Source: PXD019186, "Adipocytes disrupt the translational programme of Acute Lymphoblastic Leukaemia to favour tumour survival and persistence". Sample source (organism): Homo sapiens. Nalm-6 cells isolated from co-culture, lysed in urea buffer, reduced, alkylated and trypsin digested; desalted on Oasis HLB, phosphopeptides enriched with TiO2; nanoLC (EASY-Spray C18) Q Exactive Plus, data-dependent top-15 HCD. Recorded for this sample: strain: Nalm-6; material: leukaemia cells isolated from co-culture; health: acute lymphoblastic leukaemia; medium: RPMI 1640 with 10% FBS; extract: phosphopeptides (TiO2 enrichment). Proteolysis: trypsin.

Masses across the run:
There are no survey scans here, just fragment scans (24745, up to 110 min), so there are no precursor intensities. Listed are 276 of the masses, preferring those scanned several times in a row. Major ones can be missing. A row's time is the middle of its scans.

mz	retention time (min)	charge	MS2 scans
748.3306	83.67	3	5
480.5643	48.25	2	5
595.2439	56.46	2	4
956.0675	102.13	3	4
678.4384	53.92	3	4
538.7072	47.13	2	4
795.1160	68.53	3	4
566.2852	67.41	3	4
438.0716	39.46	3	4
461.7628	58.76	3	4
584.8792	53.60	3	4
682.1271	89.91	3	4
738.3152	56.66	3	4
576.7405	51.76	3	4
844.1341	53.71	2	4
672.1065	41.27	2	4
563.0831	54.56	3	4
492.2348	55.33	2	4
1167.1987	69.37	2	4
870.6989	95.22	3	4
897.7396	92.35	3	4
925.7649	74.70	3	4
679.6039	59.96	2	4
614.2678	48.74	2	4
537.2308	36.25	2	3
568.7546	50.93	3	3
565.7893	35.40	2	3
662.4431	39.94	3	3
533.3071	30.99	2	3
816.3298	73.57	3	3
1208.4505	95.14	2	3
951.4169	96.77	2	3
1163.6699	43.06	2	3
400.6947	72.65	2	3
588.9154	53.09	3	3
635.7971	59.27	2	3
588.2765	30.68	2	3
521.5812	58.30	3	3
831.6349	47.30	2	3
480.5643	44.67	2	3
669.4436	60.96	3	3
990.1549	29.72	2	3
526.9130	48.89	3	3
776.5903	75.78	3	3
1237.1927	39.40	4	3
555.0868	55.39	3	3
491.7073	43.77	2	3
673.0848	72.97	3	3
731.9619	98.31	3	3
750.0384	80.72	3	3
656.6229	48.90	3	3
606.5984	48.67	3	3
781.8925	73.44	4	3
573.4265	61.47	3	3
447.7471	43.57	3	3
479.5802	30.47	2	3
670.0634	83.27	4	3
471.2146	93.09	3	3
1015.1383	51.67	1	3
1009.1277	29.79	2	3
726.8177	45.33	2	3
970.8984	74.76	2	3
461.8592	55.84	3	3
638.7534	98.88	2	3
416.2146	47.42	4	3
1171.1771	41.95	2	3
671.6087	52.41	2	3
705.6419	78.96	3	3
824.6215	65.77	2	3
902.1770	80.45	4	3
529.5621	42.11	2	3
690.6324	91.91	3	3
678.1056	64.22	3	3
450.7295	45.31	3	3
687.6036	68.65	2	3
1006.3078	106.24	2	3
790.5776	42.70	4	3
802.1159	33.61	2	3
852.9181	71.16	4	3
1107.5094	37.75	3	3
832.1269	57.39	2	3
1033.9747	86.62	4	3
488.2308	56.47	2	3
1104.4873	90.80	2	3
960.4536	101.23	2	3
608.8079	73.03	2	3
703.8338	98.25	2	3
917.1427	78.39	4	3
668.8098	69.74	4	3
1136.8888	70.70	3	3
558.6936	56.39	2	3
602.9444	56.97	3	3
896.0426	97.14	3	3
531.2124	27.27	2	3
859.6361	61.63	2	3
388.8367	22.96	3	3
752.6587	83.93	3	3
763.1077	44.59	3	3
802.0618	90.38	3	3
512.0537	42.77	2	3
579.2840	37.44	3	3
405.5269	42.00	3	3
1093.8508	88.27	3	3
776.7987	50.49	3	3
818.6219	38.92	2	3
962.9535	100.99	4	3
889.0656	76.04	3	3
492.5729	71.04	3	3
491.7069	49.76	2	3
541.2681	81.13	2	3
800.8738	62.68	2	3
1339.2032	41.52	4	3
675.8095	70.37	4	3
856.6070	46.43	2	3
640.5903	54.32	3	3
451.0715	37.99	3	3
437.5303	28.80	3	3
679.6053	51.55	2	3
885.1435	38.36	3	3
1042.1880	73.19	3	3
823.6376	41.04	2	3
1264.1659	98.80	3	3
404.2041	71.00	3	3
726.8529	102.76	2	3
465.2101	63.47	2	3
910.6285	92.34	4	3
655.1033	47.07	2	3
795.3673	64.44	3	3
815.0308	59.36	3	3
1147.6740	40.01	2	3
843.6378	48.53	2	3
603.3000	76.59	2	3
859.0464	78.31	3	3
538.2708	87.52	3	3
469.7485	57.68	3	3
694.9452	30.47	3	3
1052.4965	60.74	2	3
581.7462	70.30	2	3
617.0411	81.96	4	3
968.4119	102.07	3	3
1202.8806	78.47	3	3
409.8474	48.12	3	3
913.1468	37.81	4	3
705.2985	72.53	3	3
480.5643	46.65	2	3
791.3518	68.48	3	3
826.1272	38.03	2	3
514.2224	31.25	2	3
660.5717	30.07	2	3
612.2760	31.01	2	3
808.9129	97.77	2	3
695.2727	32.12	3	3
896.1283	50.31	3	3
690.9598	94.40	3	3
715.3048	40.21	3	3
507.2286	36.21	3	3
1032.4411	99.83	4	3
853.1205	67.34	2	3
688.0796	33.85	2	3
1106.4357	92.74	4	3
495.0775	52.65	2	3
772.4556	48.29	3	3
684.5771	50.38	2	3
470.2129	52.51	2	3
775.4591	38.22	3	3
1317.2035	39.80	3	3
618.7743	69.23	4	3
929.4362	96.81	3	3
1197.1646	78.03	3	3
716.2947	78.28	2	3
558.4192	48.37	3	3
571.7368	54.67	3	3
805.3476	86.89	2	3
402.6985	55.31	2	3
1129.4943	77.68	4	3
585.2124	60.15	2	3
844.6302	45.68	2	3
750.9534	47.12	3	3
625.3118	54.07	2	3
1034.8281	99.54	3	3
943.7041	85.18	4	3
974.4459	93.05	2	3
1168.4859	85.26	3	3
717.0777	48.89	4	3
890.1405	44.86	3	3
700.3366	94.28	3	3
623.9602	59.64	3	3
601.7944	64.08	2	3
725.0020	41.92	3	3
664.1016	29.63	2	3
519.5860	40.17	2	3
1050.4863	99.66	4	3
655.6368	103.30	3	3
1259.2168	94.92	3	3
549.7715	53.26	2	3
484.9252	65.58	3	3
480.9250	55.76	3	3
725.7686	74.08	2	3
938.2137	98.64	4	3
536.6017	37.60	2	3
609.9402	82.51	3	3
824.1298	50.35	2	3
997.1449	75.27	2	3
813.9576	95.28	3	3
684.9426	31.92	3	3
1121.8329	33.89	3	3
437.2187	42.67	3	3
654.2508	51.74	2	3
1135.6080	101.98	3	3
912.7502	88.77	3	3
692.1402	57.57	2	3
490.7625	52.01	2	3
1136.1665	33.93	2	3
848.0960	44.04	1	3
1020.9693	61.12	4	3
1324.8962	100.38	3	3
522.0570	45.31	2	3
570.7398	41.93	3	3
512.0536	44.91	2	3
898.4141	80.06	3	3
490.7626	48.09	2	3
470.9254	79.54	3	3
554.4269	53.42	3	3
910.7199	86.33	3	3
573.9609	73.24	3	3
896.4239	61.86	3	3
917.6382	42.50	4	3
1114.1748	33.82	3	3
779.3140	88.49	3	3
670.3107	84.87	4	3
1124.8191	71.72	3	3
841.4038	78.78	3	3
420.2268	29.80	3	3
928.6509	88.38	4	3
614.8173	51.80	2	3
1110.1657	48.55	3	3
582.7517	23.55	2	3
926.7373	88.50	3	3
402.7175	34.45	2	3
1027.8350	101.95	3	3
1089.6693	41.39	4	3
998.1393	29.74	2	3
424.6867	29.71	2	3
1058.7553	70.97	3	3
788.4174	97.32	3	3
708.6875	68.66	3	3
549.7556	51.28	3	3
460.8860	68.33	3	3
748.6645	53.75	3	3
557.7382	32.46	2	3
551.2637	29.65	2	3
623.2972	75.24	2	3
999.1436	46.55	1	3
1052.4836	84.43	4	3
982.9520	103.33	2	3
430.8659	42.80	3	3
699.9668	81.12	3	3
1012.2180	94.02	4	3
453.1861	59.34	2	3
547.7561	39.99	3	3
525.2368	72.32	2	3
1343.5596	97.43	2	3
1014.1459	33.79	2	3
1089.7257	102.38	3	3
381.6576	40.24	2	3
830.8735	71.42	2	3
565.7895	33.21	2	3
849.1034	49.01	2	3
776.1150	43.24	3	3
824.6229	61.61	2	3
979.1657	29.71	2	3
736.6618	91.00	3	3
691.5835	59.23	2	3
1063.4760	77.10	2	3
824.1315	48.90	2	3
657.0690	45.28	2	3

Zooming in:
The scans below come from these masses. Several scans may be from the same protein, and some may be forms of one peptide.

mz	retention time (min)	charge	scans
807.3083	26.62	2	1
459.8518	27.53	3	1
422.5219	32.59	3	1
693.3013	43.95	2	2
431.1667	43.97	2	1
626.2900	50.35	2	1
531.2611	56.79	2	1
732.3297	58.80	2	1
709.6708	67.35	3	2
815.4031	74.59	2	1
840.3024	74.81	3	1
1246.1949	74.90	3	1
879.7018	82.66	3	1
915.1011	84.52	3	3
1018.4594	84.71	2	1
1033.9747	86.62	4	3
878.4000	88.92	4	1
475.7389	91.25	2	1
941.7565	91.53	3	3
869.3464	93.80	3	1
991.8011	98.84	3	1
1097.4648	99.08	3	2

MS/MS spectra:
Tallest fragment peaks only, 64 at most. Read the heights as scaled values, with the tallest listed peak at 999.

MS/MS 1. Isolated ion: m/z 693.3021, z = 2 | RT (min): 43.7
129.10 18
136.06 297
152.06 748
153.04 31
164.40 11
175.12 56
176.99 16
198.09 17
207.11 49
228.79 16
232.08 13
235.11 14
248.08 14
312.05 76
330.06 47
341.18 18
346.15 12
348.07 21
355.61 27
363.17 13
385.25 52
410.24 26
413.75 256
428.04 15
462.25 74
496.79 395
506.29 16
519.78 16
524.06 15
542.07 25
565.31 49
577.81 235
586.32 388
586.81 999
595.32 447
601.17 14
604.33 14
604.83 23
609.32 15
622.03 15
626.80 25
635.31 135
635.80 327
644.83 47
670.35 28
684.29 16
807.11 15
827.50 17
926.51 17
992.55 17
Peak assignments: no assignments
Ranking: no reliable match

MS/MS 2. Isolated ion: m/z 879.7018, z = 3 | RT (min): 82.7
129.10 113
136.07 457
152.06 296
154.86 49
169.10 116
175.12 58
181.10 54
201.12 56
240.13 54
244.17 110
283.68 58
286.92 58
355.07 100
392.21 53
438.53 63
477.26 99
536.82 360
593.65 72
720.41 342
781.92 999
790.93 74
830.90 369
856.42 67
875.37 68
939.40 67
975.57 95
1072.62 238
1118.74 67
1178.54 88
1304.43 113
Peak assignments: [(244.17, "y2 +PK"), (720.41, "y6"), (975.57, "y9 +AAL"), (1072.62, "y10 +P"), (536.82, "y10 2+"), (129.10, "y1-H2O"), (1304.43, "b11-H3PO4"), (240.13, "internal-PAA"), (477.26, "internal-PNHK"), (136.07, "immonium Y")]
Ranking:
- VPS[+79.9663]YDS[+79.9663]FDSEDYPAALPNHKPK - 10%
- VPS[+79.9663]YDSFDS[+79.9663]EDYPAALPNHKPK - 10%
- VPS[+79.9663]Y[+79.9663]DSFDSEDYPAALPNHKPK - 10%
- VPSYDS[+79.9663]FDS[+79.9663]EDYPAALPNHKPK - 10%
Protein: Protein C-ets-1 (ETS1, P14921), if the peptide is right

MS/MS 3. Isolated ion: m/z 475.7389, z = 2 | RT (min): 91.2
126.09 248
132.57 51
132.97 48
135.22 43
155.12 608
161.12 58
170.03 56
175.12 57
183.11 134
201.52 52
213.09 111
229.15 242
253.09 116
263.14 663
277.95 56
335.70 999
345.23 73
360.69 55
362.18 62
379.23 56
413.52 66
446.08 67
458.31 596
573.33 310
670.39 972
Peak assignments: [(175.12, "y1 +R"), (345.23, "y3 +GL"), (458.31, "y4 +L"), (573.33, "y5 +D"), (670.39, "y6 +P"), (335.70, "y6 2+"), (183.11, "b2-H3PO4"), (253.09, "a2"), (213.09, "internal-PD")]
Ranking:
- S[+79.9663]LPDLGLR - 99%
Protein: Pyruvate carboxylase, mitochondrial (PC, P11498)

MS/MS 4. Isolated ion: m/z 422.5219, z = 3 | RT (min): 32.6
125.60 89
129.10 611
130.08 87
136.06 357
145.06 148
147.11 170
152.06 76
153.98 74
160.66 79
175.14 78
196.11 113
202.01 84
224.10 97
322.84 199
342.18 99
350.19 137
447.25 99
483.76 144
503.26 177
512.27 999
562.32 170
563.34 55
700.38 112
Peak assignments: [(147.11, "y1 +K"), (562.32, "y5"), (350.19, "y6 2+ +H"), (145.06, "b2 +GS"), (129.10, "y1-H2O"), (483.76, "y9-H3PO4 2+"), (512.27, "y10-H3PO4 2+")]
Ranking:
- GSGS[+79.9663]PTHSLSQK - 85%
- GSGSPT[+79.9663]HSLSQK - 5%
Protein: Protein PIMREG (PIMREG, Q9BSJ6)

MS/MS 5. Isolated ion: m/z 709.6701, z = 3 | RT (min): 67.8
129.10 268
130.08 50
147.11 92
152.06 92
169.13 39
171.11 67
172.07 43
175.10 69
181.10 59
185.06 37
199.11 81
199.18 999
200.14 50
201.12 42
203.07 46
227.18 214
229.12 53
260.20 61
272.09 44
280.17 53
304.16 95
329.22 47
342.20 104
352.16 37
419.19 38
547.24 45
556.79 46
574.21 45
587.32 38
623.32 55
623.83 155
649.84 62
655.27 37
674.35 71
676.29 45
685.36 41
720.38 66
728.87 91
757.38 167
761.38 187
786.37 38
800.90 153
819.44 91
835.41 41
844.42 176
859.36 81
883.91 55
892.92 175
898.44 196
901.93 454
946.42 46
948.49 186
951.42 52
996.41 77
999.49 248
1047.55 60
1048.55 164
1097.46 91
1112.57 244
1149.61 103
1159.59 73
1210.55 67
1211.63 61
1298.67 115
Peak assignments: [(147.11, "y1 +K"), (260.20, "y2 +L"), (859.36, "y8"), (996.41, "y9 +H"), (1097.46, "y10 +T"), (1210.55, "y11 +L"), (227.18, "b2 +LI"), (342.20, "b3 +D"), (129.10, "y1-H2O"), (130.08, "y1-NH3"), (329.22, "y3-H3PO4"), (587.32, "y6-H3PO4"), (761.38, "y8-H3PO4"), (898.44, "y9-H3PO4"), (999.49, "y10-H3PO4"), (1112.57, "y11-H3PO4"), (556.79, "y11-H3PO4 2+"), (1211.63, "y12-H3PO4"), (1298.67, "y13-H3PO4"), (649.84, "y13-H3PO4 2+"), (685.36, "y14-H3PO4 2+"), (728.87, "y15-H3PO4 2+"), (757.38, "y16-H3PO4 2+"), (800.90, "y17-H3PO4 2+"), (844.42, "y18-H3PO4 2+"), (901.93, "y19-H3PO4 2+"), (199.18, "a2"), (172.07, "internal-GN"), (185.06, "internal-DS-H2O"), (201.12, "internal-ID-CO"), (203.07, "internal-DS"), (229.12, "internal-ID")]
Ranking:
- LIDSSGSASVLTHSSSGNS[+79.9663]LK - 60%
- LIDSSGSASVLTHSSS[+79.9663]GNSLK - 25%
- LIDSSGSASVLTHSS[+79.9663]SGNSLK - 10%
Protein: Oxysterol-binding protein-related protein 9 (OSBPL9, Q96SU4)

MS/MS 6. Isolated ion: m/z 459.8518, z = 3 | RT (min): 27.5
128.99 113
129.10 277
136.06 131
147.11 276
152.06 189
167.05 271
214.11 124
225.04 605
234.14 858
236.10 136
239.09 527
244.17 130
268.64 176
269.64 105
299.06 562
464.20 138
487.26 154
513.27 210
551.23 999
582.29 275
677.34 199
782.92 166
Peak assignments: [(147.11, "y1 +K"), (234.14, "y2 +S"), (464.20, "y4 +DD"), (551.23, "y5 +S"), (129.10, "y1-H2O"), (513.27, "b5-H3PO4")]
Ranking:
- KS[+79.9663]LSDSESDDSK - 40%
- KSLS[+79.9663]DSESDDSK - 35%
- KSLSDS[+79.9663]ESDDSK - 15%
Protein: Chromobox protein homolog 3 (CBX3, Q13185)

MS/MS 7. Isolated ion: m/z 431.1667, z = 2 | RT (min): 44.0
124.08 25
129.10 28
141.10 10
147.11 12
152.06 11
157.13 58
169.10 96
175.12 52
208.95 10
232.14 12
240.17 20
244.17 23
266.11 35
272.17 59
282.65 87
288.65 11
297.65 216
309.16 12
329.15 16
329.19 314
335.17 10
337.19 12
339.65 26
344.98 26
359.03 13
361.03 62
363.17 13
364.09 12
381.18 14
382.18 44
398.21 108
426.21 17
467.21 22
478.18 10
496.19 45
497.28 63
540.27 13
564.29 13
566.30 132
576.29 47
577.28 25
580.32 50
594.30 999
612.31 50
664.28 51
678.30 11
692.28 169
Peak assignments: [(175.12, "y1 +R"), (232.14, "y2 +G"), (329.19, "y3 +P"), (496.19, "y4 +S[+79.9663]"), (398.21, "y4-H3PO4"), (478.18, "y4-H2O"), (497.28, "y5-H3PO4"), (664.28, "y6-H3PO4"), (169.10, "b2-H3PO4"), (382.18, "precursor-H3PO4 2+")]
Ranking:
- VS[+79.9663]VS[+79.9663]PGR - 99%
Protein: Serine/arginine repetitive matrix protein 1 (SRRM1, Q8IYB3)

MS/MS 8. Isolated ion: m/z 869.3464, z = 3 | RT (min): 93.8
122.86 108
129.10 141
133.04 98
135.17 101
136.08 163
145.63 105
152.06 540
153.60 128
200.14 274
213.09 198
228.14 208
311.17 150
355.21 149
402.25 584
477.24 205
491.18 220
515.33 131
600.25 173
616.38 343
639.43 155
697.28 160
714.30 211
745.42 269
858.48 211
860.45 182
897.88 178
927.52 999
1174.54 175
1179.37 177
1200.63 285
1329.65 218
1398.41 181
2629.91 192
Peak assignments: [(402.25, "y3 +LNR"), (515.33, "y4 +L"), (616.38, "y5 +T"), (745.42, "y6 +E"), (860.45, "y7 +D"), (228.14, "b2 +NL"), (714.30, "b6"), (897.88, "y15-H3PO4 2+"), (697.28, "b6-NH3"), (200.14, "a2"), (491.18, "internal-PDYD"), (136.08, "immonium Y")]
Ranking:
- NLDNEQPDYDMDS[+79.9663]EDETLLNR - 85%
Protein: Enhancer of polycomb homolog 2 (EPC2, Q52LR7)

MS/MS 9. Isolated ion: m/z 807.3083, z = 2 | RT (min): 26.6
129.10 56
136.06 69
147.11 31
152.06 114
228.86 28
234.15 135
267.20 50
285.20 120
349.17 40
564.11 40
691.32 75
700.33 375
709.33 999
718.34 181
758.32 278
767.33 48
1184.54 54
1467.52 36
Peak assignments: [(147.11, "y1 +K"), (234.15, "y2 +S"), (349.17, "y3 +D"), (285.20, "b2 +RK"), (1467.52, "b12"), (129.10, "y1-H2O"), (267.20, "b2-H2O"), (758.32, "precursor-H3PO4 2+")]
Ranking:
- RKS[+79.9663]LS[+79.9663]DSESDDSK - 15%
- RKS[+79.9663]LSDS[+79.9663]ESDDSK - 15%
- RKS[+79.9663]LSDSES[+79.9663]DDSK - 15%
- RKSLS[+79.9663]DSES[+79.9663]DDSK - 15%
Protein: Chromobox protein homolog 3 (CBX3, Q13185), if the peptide is right

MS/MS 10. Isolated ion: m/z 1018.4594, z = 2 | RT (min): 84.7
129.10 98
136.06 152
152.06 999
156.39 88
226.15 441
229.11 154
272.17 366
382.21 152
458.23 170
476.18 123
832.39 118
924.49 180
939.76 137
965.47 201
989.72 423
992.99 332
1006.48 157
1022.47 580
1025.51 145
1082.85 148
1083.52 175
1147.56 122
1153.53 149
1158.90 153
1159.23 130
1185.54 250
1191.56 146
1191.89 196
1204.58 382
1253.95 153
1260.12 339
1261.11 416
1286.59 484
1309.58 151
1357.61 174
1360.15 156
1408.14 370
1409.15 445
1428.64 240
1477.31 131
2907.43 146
Peak assignments: [(272.17, "y2 +PR"), (1022.47, "y9"), (1185.54, "y10 +Y"), (1286.59, "y11 +T"), (1357.61, "y12 +A"), (1428.64, "y13 +A"), (924.49, "y9-H3PO4"), (476.18, "b5-H2O"), (832.39, "b9-H2O")]
Ranking:
- GSEGYLAATYPTVGQTS[+79.9663]PR at M+1 - 85%
Protein: Neurofibromin (NF1, P21359)

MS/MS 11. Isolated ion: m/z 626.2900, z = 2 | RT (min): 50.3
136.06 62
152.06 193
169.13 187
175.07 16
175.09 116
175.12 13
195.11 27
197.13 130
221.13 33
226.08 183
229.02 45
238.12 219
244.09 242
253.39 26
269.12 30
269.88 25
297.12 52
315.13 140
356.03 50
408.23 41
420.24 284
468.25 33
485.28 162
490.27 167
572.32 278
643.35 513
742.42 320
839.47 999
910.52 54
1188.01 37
Peak assignments: [(175.12, "y1 +R"), (485.28, "y4 +PNV"), (572.32, "y5 +S"), (643.35, "y6 +A"), (468.25, "y4-NH3")]
Ranking:
- TST[+79.9663]APAASPNVR - 40%
- TS[+79.9663]TAPAASPNVR - 30%
- T[+79.9663]STAPAASPNVR - 15%
Protein: Pyruvate carboxylase, mitochondrial (PC, P11498)

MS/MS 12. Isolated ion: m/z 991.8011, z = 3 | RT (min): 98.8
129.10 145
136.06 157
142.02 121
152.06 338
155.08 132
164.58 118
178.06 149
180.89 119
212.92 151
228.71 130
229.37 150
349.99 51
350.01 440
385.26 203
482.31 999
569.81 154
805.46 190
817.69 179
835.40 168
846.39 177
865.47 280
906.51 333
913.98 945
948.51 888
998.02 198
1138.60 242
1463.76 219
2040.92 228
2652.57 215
Peak assignments: [(385.26, "y3 +PIR"), (482.31, "y4 +P"), (805.46, "y7 +SVH"), (906.51, "y8 +T"), (1138.60, "y10 +TM"), (569.81, "y10 2+"), (865.47, "y17 2+"), (948.51, "y19-H3PO4 2+"), (155.08, "internal-PG")]
Ranking:
- TVQS[+79.9663]PNSSVPS[+79.9663]PGLAGPVTMTSVHPPIR - 65%
- T[+79.9663]VQSPNSSVPS[+79.9663]PGLAGPVTMTSVHPPIR - 10%
- TVQSPNS[+79.9663]SVPS[+79.9663]PGLAGPVTMTSVHPPIR - 5%
- TVQSPNSS[+79.9663]VPS[+79.9663]PGLAGPVTMTSVHPPIR - 5%
Protein: Transcription intermediary factor 1-alpha (TRIM24, O15164)

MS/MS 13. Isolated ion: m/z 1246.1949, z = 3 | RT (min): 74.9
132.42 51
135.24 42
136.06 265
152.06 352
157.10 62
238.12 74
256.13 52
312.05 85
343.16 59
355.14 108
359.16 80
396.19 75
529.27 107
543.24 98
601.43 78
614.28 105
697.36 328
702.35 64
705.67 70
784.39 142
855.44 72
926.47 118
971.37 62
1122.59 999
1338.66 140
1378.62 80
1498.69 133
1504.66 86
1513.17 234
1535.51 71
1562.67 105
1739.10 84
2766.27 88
Peak assignments: [(529.27, "y5"), (697.36, "y7 +PA"), (784.39, "y8 +S"), (855.44, "y9 +A"), (926.47, "y10 +A"), (1122.59, "y12 +PV"), (1338.66, "y14 +SE"), (1498.69, "y15 +C[+57.0215]"), (256.13, "b3 +SPA"), (343.16, "b4 +S"), (543.24, "b6 +AE"), (614.28, "b7 +A"), (1378.62, "y27-H3PO4 2+"), (1513.17, "y30-H3PO4 2+"), (238.12, "b3-H2O"), (396.19, "b5-H2O"), (157.10, "a2"), (359.16, "internal-ASAE")]
Ranking:
- SPASAEAPGDSGERS[+79.9663]EGEAMEIC[+57.0215]SEPVAASPAPAGER - 45%
- SPASAEAPGDS[+79.9663]GERSEGEAMEIC[+57.0215]SEPVAASPAPAGER - 45%
Protein: Zinc finger protein 511 (ZNF511, Q8NB15)

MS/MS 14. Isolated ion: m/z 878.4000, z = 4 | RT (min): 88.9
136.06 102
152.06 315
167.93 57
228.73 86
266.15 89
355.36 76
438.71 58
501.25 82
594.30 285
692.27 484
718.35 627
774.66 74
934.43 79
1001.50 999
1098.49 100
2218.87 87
Peak assignments: [(718.35, "y7"), (1001.50, "y10 +PSV"), (501.25, "y10 2+"), (692.27, "b6"), (1098.49, "b31 3+"), (594.30, "b6-H3PO4")]
Ranking:
- RVS[+79.9663]GPDPKPGSNC[+57.0215]S[+79.9663]PAQSVLSEVPSVPTNGMAK - 35%
- RVS[+79.9663]GPDPKPGSNC[+57.0215]SPAQSVLS[+79.9663]EVPSVPTNGMAK - 10%
- RVS[+79.9663]GPDPKPGSNC[+57.0215]SPAQS[+79.9663]VLSEVPSVPTNGMAK - 10%
- RVS[+79.9663]GPDPKPGS[+79.9663]NC[+57.0215]SPAQSVLSEVPSVPTNGMAK - 5%
Protein: Ubiquitin-like modifier-activating enzyme 1 (UBA1, P22314), if the peptide is right

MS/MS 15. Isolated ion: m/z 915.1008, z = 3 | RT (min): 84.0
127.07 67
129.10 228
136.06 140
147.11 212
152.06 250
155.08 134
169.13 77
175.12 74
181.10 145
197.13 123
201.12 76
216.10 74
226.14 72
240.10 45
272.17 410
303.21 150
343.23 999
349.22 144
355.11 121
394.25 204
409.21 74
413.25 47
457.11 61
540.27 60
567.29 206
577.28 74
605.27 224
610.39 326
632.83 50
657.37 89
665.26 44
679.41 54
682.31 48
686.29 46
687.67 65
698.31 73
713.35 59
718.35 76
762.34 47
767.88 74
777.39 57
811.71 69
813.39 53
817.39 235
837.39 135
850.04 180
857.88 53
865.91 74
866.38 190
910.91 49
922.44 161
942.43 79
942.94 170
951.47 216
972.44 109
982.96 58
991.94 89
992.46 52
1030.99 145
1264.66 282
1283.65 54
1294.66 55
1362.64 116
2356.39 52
Peak assignments: [(147.11, "y1 +K"), (343.23, "y3 +PV"), (610.39, "y6 +PAV"), (777.39, "y7 +S[+79.9663]"), (1362.64, "y12"), (394.25, "b4"), (951.47, "b9"), (540.27, "b10 2+ +Q"), (129.10, "y1-H2O"), (679.41, "y7-H3PO4"), (1264.66, "y12-H3PO4"), (657.37, "b7-H3PO4"), (686.29, "internal-PPS[+79.9663]PVQ")]
Ranking:
- KPPAPPS[+79.9663]PVQSQSPSTNWS[+79.9663]PAVPVK - 85%
Protein: Serine/arginine repetitive matrix protein 1 (SRRM1, Q8IYB3)

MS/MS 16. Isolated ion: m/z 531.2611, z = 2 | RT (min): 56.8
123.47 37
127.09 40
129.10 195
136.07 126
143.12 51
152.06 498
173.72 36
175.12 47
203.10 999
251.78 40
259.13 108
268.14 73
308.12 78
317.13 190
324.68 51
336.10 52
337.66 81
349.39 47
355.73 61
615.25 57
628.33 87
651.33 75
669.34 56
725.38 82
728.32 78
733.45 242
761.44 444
Peak assignments: no assignments
Ranking: unidentified

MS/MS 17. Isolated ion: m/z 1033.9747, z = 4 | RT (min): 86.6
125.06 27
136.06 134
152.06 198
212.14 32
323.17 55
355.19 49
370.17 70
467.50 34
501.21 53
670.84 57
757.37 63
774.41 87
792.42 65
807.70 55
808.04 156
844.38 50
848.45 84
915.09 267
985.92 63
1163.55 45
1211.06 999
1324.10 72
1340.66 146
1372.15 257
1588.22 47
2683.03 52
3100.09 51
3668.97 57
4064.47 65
Peak assignments: [(757.37, "y6"), (844.38, "y7 +S"), (1340.66, "y12"), (670.84, "y12 2+"), (1211.06, "y23 2+"), (807.70, "y23 3+"), (1372.15, "y26 2+ +PPQ"), (915.09, "y26 3+"), (355.19, "b4"), (792.42, "b9-H3PO4"), (323.17, "internal-PPQ"), (370.17, "internal-PGSQ"), (501.21, "internal-PGSQM"), (808.04, "y23 3+ isotope")]
Ranking:
- SGPIS[+79.9663]PASIPGSQMPPQPPGSQSESSSHPALSQSPMPQER - 35%
- SGPISPAS[+79.9663]IPGSQMPPQPPGSQSESSSHPALSQSPMPQER - 15%
- SGPISPASIPGS[+79.9663]QMPPQPPGSQSESSSHPALSQSPMPQER - 10%
Protein: AT-rich interactive domain-containing protein 1B (ARID1B, Q8NFD5), if the peptide is right

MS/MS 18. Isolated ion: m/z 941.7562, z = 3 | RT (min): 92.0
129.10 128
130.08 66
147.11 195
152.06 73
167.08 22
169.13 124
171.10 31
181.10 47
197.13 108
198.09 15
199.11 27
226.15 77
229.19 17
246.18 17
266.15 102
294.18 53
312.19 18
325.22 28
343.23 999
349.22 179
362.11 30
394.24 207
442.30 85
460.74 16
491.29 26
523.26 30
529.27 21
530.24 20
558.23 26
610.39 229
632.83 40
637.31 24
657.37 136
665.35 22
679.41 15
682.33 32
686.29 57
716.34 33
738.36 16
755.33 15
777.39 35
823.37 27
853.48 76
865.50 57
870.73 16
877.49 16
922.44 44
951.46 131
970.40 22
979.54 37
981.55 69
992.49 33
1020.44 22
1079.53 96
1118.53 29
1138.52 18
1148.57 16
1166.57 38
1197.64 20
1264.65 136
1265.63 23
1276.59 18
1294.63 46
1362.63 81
Relative to scan 15, the neutral mass is about 79.97 Da heavier. Shared peaks include scan 15's b4, b9, y1, y3, y6, y7 and y12.
Peak assignments: [(147.11, "y1 +K"), (246.18, "y2 +V"), (343.23, "y3 +P"), (442.30, "y4 +V"), (610.39, "y6 +PA"), (777.39, "y7 +S[+79.9663]"), (1362.63, "y12"), (226.15, "b2 +KP"), (394.24, "b4 +PA"), (491.29, "b5 +P"), (951.46, "b9"), (1079.53, "b10 +Q"), (1166.57, "b11 +S"), (1294.63, "b12 +Q"), (823.37, "b15 2+ +S[+79.9663]PS"), (129.10, "y1-H2O"), (325.22, "y3-H2O"), (679.41, "y7-H3PO4"), (865.50, "y8-H3PO4"), (979.54, "y9-H3PO4"), (1264.65, "y12-H3PO4"), (632.83, "y12-H3PO4 2+"), (716.34, "y13-H3PO4 2+"), (657.37, "b7-H3PO4"), (853.48, "b9-H3PO4"), (981.55, "b10-H3PO4"), (1148.57, "b11-H2O"), (1276.59, "b12-H2O"), (682.33, "b13-H3PO4 2+"), (169.13, "internal-PV-CO"), (197.13, "internal-PV"), (266.15, "internal-PPA"), (362.11, "internal-PPS[+79.9663]"), (558.23, "internal-PPS[+79.9663]PV"), (686.29, "internal-PPS[+79.9663]PVQ")]
Ranking:
- KPPAPPS[+79.9663]PVQSQS[+79.9663]PSTNWS[+79.9663]PAVPVK - 98%
Protein: Serine/arginine repetitive matrix protein 1 (SRRM1, Q8IYB3)

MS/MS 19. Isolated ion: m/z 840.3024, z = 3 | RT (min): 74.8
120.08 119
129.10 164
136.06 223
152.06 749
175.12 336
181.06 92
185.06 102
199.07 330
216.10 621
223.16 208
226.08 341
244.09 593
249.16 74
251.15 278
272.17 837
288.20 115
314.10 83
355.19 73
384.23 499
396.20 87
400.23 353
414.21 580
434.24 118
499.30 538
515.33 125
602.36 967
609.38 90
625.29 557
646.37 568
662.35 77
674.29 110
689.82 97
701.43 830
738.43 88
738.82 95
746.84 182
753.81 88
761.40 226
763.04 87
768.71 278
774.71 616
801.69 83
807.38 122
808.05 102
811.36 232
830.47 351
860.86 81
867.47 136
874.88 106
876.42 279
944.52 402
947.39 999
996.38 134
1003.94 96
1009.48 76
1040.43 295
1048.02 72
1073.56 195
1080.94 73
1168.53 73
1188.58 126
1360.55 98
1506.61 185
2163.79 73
Peak assignments: [(175.12, "y1 +R"), (272.17, "y2 +P"), (400.23, "y3 +Q"), (499.30, "y4 +V"), (646.37, "y5 +F"), (761.40, "y6 +D"), (876.42, "y7 +D"), (244.09, "b2 +NE"), (226.08, "b2-H2O"), (314.10, "b3-NH3"), (216.10, "a2"), (120.08, "immonium F")]
Ranking:
- NESEDNKFS[+79.9663]DDS[+79.9663]DDDFVQPR - 70%
- NES[+79.9663]EDNKFSDDS[+79.9663]DDDFVQPR - 15%
- NES[+79.9663]EDNKFS[+79.9663]DDSDDDFVQPR - 5%
Protein: Transcription intermediary factor 1-alpha (TRIM24, O15164)

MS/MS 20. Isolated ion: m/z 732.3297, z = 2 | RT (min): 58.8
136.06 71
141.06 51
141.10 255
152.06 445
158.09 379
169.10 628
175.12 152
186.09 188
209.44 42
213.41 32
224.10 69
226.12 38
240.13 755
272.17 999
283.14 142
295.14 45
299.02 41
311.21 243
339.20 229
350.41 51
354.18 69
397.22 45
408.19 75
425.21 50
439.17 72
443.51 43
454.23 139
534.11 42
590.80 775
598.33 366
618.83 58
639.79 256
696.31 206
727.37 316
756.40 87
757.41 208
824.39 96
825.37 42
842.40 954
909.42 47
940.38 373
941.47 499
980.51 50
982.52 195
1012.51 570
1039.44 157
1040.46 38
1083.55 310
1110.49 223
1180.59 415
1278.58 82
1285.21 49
Peak assignments: [(175.12, "y1 +R"), (272.17, "y2 +P"), (439.17, "y3 +S[+79.9663]"), (696.31, "y6 +GSI"), (940.38, "y8 +DE"), (1039.44, "y9 +V"), (1110.49, "y10 +A"), (1278.58, "y12 +PA"), (639.79, "y12 2+"), (186.09, "b2 +NA"), (283.14, "b3 +P"), (354.18, "b4 +A"), (425.21, "b5 +A"), (825.37, "b9"), (598.33, "y6-H3PO4"), (727.37, "y7-H3PO4"), (842.40, "y8-H3PO4"), (941.47, "y9-H3PO4"), (1012.51, "y10-H3PO4"), (1083.55, "y11-H3PO4"), (1180.59, "y12-H3PO4"), (590.80, "y12-H3PO4 2+"), (408.19, "b5-NH3"), (158.09, "a2"), (397.22, "a5"), (141.10, "internal-AP-CO"), (169.10, "internal-AP"), (240.13, "internal-APA"), (339.20, "internal-PAAV"), (454.23, "internal-PAAVD")]
Ranking:
- NAPAAVDEGSIS[+79.9663]PR - 98%
Protein: DNA excision repair protein ERCC-5 (ERCC5, P28715)

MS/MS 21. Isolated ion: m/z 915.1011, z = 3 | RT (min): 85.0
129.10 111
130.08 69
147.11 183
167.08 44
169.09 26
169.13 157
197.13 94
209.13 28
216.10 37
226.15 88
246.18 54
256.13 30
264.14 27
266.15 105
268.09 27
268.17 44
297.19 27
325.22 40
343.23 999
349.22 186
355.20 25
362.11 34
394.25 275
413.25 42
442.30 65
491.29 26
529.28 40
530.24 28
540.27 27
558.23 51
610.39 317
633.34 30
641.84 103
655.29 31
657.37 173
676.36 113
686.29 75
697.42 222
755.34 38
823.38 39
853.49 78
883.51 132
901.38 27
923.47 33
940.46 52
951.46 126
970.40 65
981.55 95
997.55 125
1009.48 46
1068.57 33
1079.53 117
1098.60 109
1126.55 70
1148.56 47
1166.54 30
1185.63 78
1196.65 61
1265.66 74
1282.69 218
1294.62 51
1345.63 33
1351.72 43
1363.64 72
Same precursor as scan 15. A modification may sit on another residue here, which would move the fragments between the two sites. Shared peaks include scan 15's b4, b9, b10 2+, y1, y3 and y6.
Peak assignments: [(147.11, "y1 +K"), (246.18, "y2 +V"), (343.23, "y3 +P"), (442.30, "y4 +V"), (610.39, "y6 +PA"), (697.42, "y7 +S"), (883.51, "y8 +W"), (997.55, "y9 +N"), (1098.60, "y10 +T"), (1185.63, "y11 +S"), (1282.69, "y12 +P"), (641.84, "y12 2+"), (226.15, "b2 +KP"), (394.25, "b4 +PA"), (951.46, "b9"), (1079.53, "b10 +Q"), (540.27, "b10 2+"), (1294.62, "b12 +SQ"), (129.10, "y1-H2O"), (1265.66, "y12-NH3"), (633.34, "y12-NH3 2+"), (676.36, "y13-H3PO4 2+"), (1126.55, "y21-H3PO4 2+"), (209.13, "b2-NH3"), (657.37, "b7-H3PO4"), (853.49, "b9-H3PO4"), (981.55, "b10-H3PO4"), (491.29, "b10-H3PO4 2+"), (1148.56, "b11-H2O"), (1196.65, "b12-H3PO4"), (1363.64, "b13-H3PO4"), (197.13, "internal-PV"), (216.10, "internal-QS"), (256.13, "internal-SPA"), (266.15, "internal-PPA"), (268.17, "internal-PAV"), (355.20, "internal-SPAV"), (362.11, "internal-PPS[+79.9663]"), (558.23, "internal-PPS[+79.9663]PV"), (686.29, "internal-PPS[+79.9663]PVQ")]
Ranking:
- KPPAPPS[+79.9663]PVQSQS[+79.9663]PSTNWSPAVPVK - 99%
Protein: Serine/arginine repetitive matrix protein 1 (SRRM1, Q8IYB3)

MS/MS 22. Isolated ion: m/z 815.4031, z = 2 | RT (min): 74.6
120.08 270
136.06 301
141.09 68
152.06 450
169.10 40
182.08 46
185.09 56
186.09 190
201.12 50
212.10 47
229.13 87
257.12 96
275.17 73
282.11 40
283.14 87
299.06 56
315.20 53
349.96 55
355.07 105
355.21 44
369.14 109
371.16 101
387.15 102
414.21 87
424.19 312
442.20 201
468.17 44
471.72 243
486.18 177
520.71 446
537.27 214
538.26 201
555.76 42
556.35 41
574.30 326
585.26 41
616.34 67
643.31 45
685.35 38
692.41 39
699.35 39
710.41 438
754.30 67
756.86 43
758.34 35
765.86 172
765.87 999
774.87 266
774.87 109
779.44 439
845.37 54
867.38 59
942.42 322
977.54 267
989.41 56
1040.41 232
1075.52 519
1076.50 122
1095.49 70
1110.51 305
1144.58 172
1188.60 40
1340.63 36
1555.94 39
Peak assignments: [(275.17, "y3 +GAK"), (556.35, "y6 +PAL"), (710.41, "y8 +PG"), (1075.52, "y11 +PTS[+79.9663]"), (538.26, "y11 2+"), (1188.60, "y12 +L"), (186.09, "b3 +GGA"), (257.12, "b4 +A"), (371.16, "b6 +GG"), (442.20, "b7 +A"), (201.12, "y2-NH3"), (779.44, "y9-H3PO4"), (977.54, "y11-H3PO4"), (424.19, "b7-H2O"), (537.27, "b8-H2O"), (1144.58, "b15-H3PO4"), (414.21, "a7")]
Ranking:
- GGAAGGALPTS[+79.9663]PGPALGAK - 95%
Protein: Inactive phospholipase C-like protein 2 (PLCL2, Q9UPR0)

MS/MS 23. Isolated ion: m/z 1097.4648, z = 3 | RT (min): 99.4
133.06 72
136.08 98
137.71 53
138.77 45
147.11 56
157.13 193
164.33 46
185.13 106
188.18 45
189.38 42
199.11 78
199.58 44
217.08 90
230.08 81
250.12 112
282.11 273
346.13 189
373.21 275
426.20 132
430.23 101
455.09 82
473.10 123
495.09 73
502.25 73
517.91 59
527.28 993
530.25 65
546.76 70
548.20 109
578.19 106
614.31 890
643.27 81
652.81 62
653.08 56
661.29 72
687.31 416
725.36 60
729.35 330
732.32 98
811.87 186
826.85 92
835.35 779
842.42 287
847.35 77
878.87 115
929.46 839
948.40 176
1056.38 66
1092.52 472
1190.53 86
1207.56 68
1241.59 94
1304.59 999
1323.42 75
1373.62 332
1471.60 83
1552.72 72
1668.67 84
Peak assignments: [(147.11, "y1 +K"), (373.21, "y3 +PE"), (430.23, "y4 +G"), (527.28, "y5 +P"), (614.31, "y6 +S"), (729.35, "y7 +D"), (842.42, "y8 +L"), (929.46, "y9 +S"), (1092.52, "y10 +Y"), (546.76, "y10 2+"), (1207.56, "y11 +D"), (1304.59, "y12 +P"), (652.81, "y12 2+"), (1471.60, "y13 +S[+79.9663]"), (835.35, "y15 2+ +PT"), (878.87, "y16 2+ +S"), (185.13, "b2 +AL"), (530.25, "b5 +SEE"), (661.29, "b6 +M"), (732.32, "b7 +A"), (847.35, "b8 +D"), (948.40, "b9 +T"), (1190.53, "b11 +LE"), (1373.62, "y13-H3PO4"), (687.31, "y13-H3PO4 2+"), (826.85, "y15-NH3 2+"), (643.27, "b6-H2O"), (157.13, "a2"), (502.25, "a5"), (199.11, "internal-PT"), (217.08, "internal-SE"), (346.13, "internal-SEE"), (578.19, "internal-PTS[+79.9663]PD"), (136.08, "immonium Y")]
Ranking:
- ALSEEMADTLEEGSASPTS[+79.9663]PDYSLDSPGPEK - 99%
Protein: SAM and SH3 domain-containing protein 3 (SASH3, O75995)

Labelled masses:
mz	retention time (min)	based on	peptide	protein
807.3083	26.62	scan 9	RKS[+79.9663]LS[+79.9663]DSESDDSK (only a guess)	CBX3, if the peptide is right
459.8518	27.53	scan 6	KS[+79.9663]LSDSESDDSK (site uncertain)	CBX3
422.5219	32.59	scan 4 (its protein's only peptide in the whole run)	GSGS[+79.9663]PTHSLSQK (site uncertain)	PIMREG (rests on one peptide)
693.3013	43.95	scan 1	unlabelled	-
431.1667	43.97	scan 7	VS[+79.9663]VS[+79.9663]PGR	SRRM1
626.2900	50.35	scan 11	TST[+79.9663]APAASPNVR (site uncertain)	PC
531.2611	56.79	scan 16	unlabelled	-
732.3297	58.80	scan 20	NAPAAVDEGSIS[+79.9663]PR	ERCC5
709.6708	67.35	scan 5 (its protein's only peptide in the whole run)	LIDSSGSASVLTHSSSGNS[+79.9663]LK (site uncertain)	OSBPL9 (rests on one peptide)
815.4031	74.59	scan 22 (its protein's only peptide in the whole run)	GGAAGGALPTS[+79.9663]PGPALGAK	PLCL2 (rests on one peptide)
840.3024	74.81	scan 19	NESEDNKFS[+79.9663]DDS[+79.9663]DDDFVQPR (site uncertain)	TRIM24
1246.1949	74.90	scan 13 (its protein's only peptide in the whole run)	SPASAEAPGDSGERS[+79.9663]EGEAMEIC[+57.0215]SEPVAASPAPAGER (site uncertain)	ZNF511 (rests on one peptide)
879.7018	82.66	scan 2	VPS[+79.9663]YDS[+79.9663]FDSEDYPAALPNHKPK (only a guess)	ETS1, if the peptide is right
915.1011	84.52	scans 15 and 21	KPPAPPS[+79.9663]PVQSQS[+79.9663]PSTNWSPAVPVK	SRRM1
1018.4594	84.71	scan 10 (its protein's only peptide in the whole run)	GSEGYLAATYPTVGQTS[+79.9663]PR at M+1	NF1 (rests on one peptide)
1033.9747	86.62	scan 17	SGPIS[+79.9663]PASIPGSQMPPQPPGSQSESSSHPALSQSPMPQER (only a guess)	ARID1B, if the peptide is right
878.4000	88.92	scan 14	RVS[+79.9663]GPDPKPGSNC[+57.0215]S[+79.9663]PAQSVLSEVPSVPTNGMAK (only a guess)	UBA1, if the peptide is right
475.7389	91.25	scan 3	S[+79.9663]LPDLGLR	PC
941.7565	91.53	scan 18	KPPAPPS[+79.9663]PVQSQS[+79.9663]PSTNWS[+79.9663]PAVPVK	SRRM1
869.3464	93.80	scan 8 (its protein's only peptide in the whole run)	NLDNEQPDYDMDS[+79.9663]EDETLLNR	EPC2 (rests on one peptide)
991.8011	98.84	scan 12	TVQS[+79.9663]PNSSVPS[+79.9663]PGLAGPVTMTSVHPPIR (site uncertain)	TRIM24
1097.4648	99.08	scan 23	ALSEEMADTLEEGSASPTS[+79.9663]PDYSLDSPGPEK	SASH3

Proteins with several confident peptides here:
- Scans 3 and 11: 2 peptides of Pyruvate carboxylase, mitochondrial (PC, P11498). These scans cover residues 19-30 and 356-363 of its 1178 residues.
- Scans 7, 15, 18 and 21: 2 peptides of Serine/arginine repetitive matrix protein 1 (SRRM1, Q8IYB3). These scans cover residues 428-434 and 763-787 of its 904 residues.
- Scans 12 and 19: 2 peptides of Transcription intermediary factor 1-alpha (TRIM24, O15164). These scans cover residues 657-684 and 1017-1036 of its 1050 residues.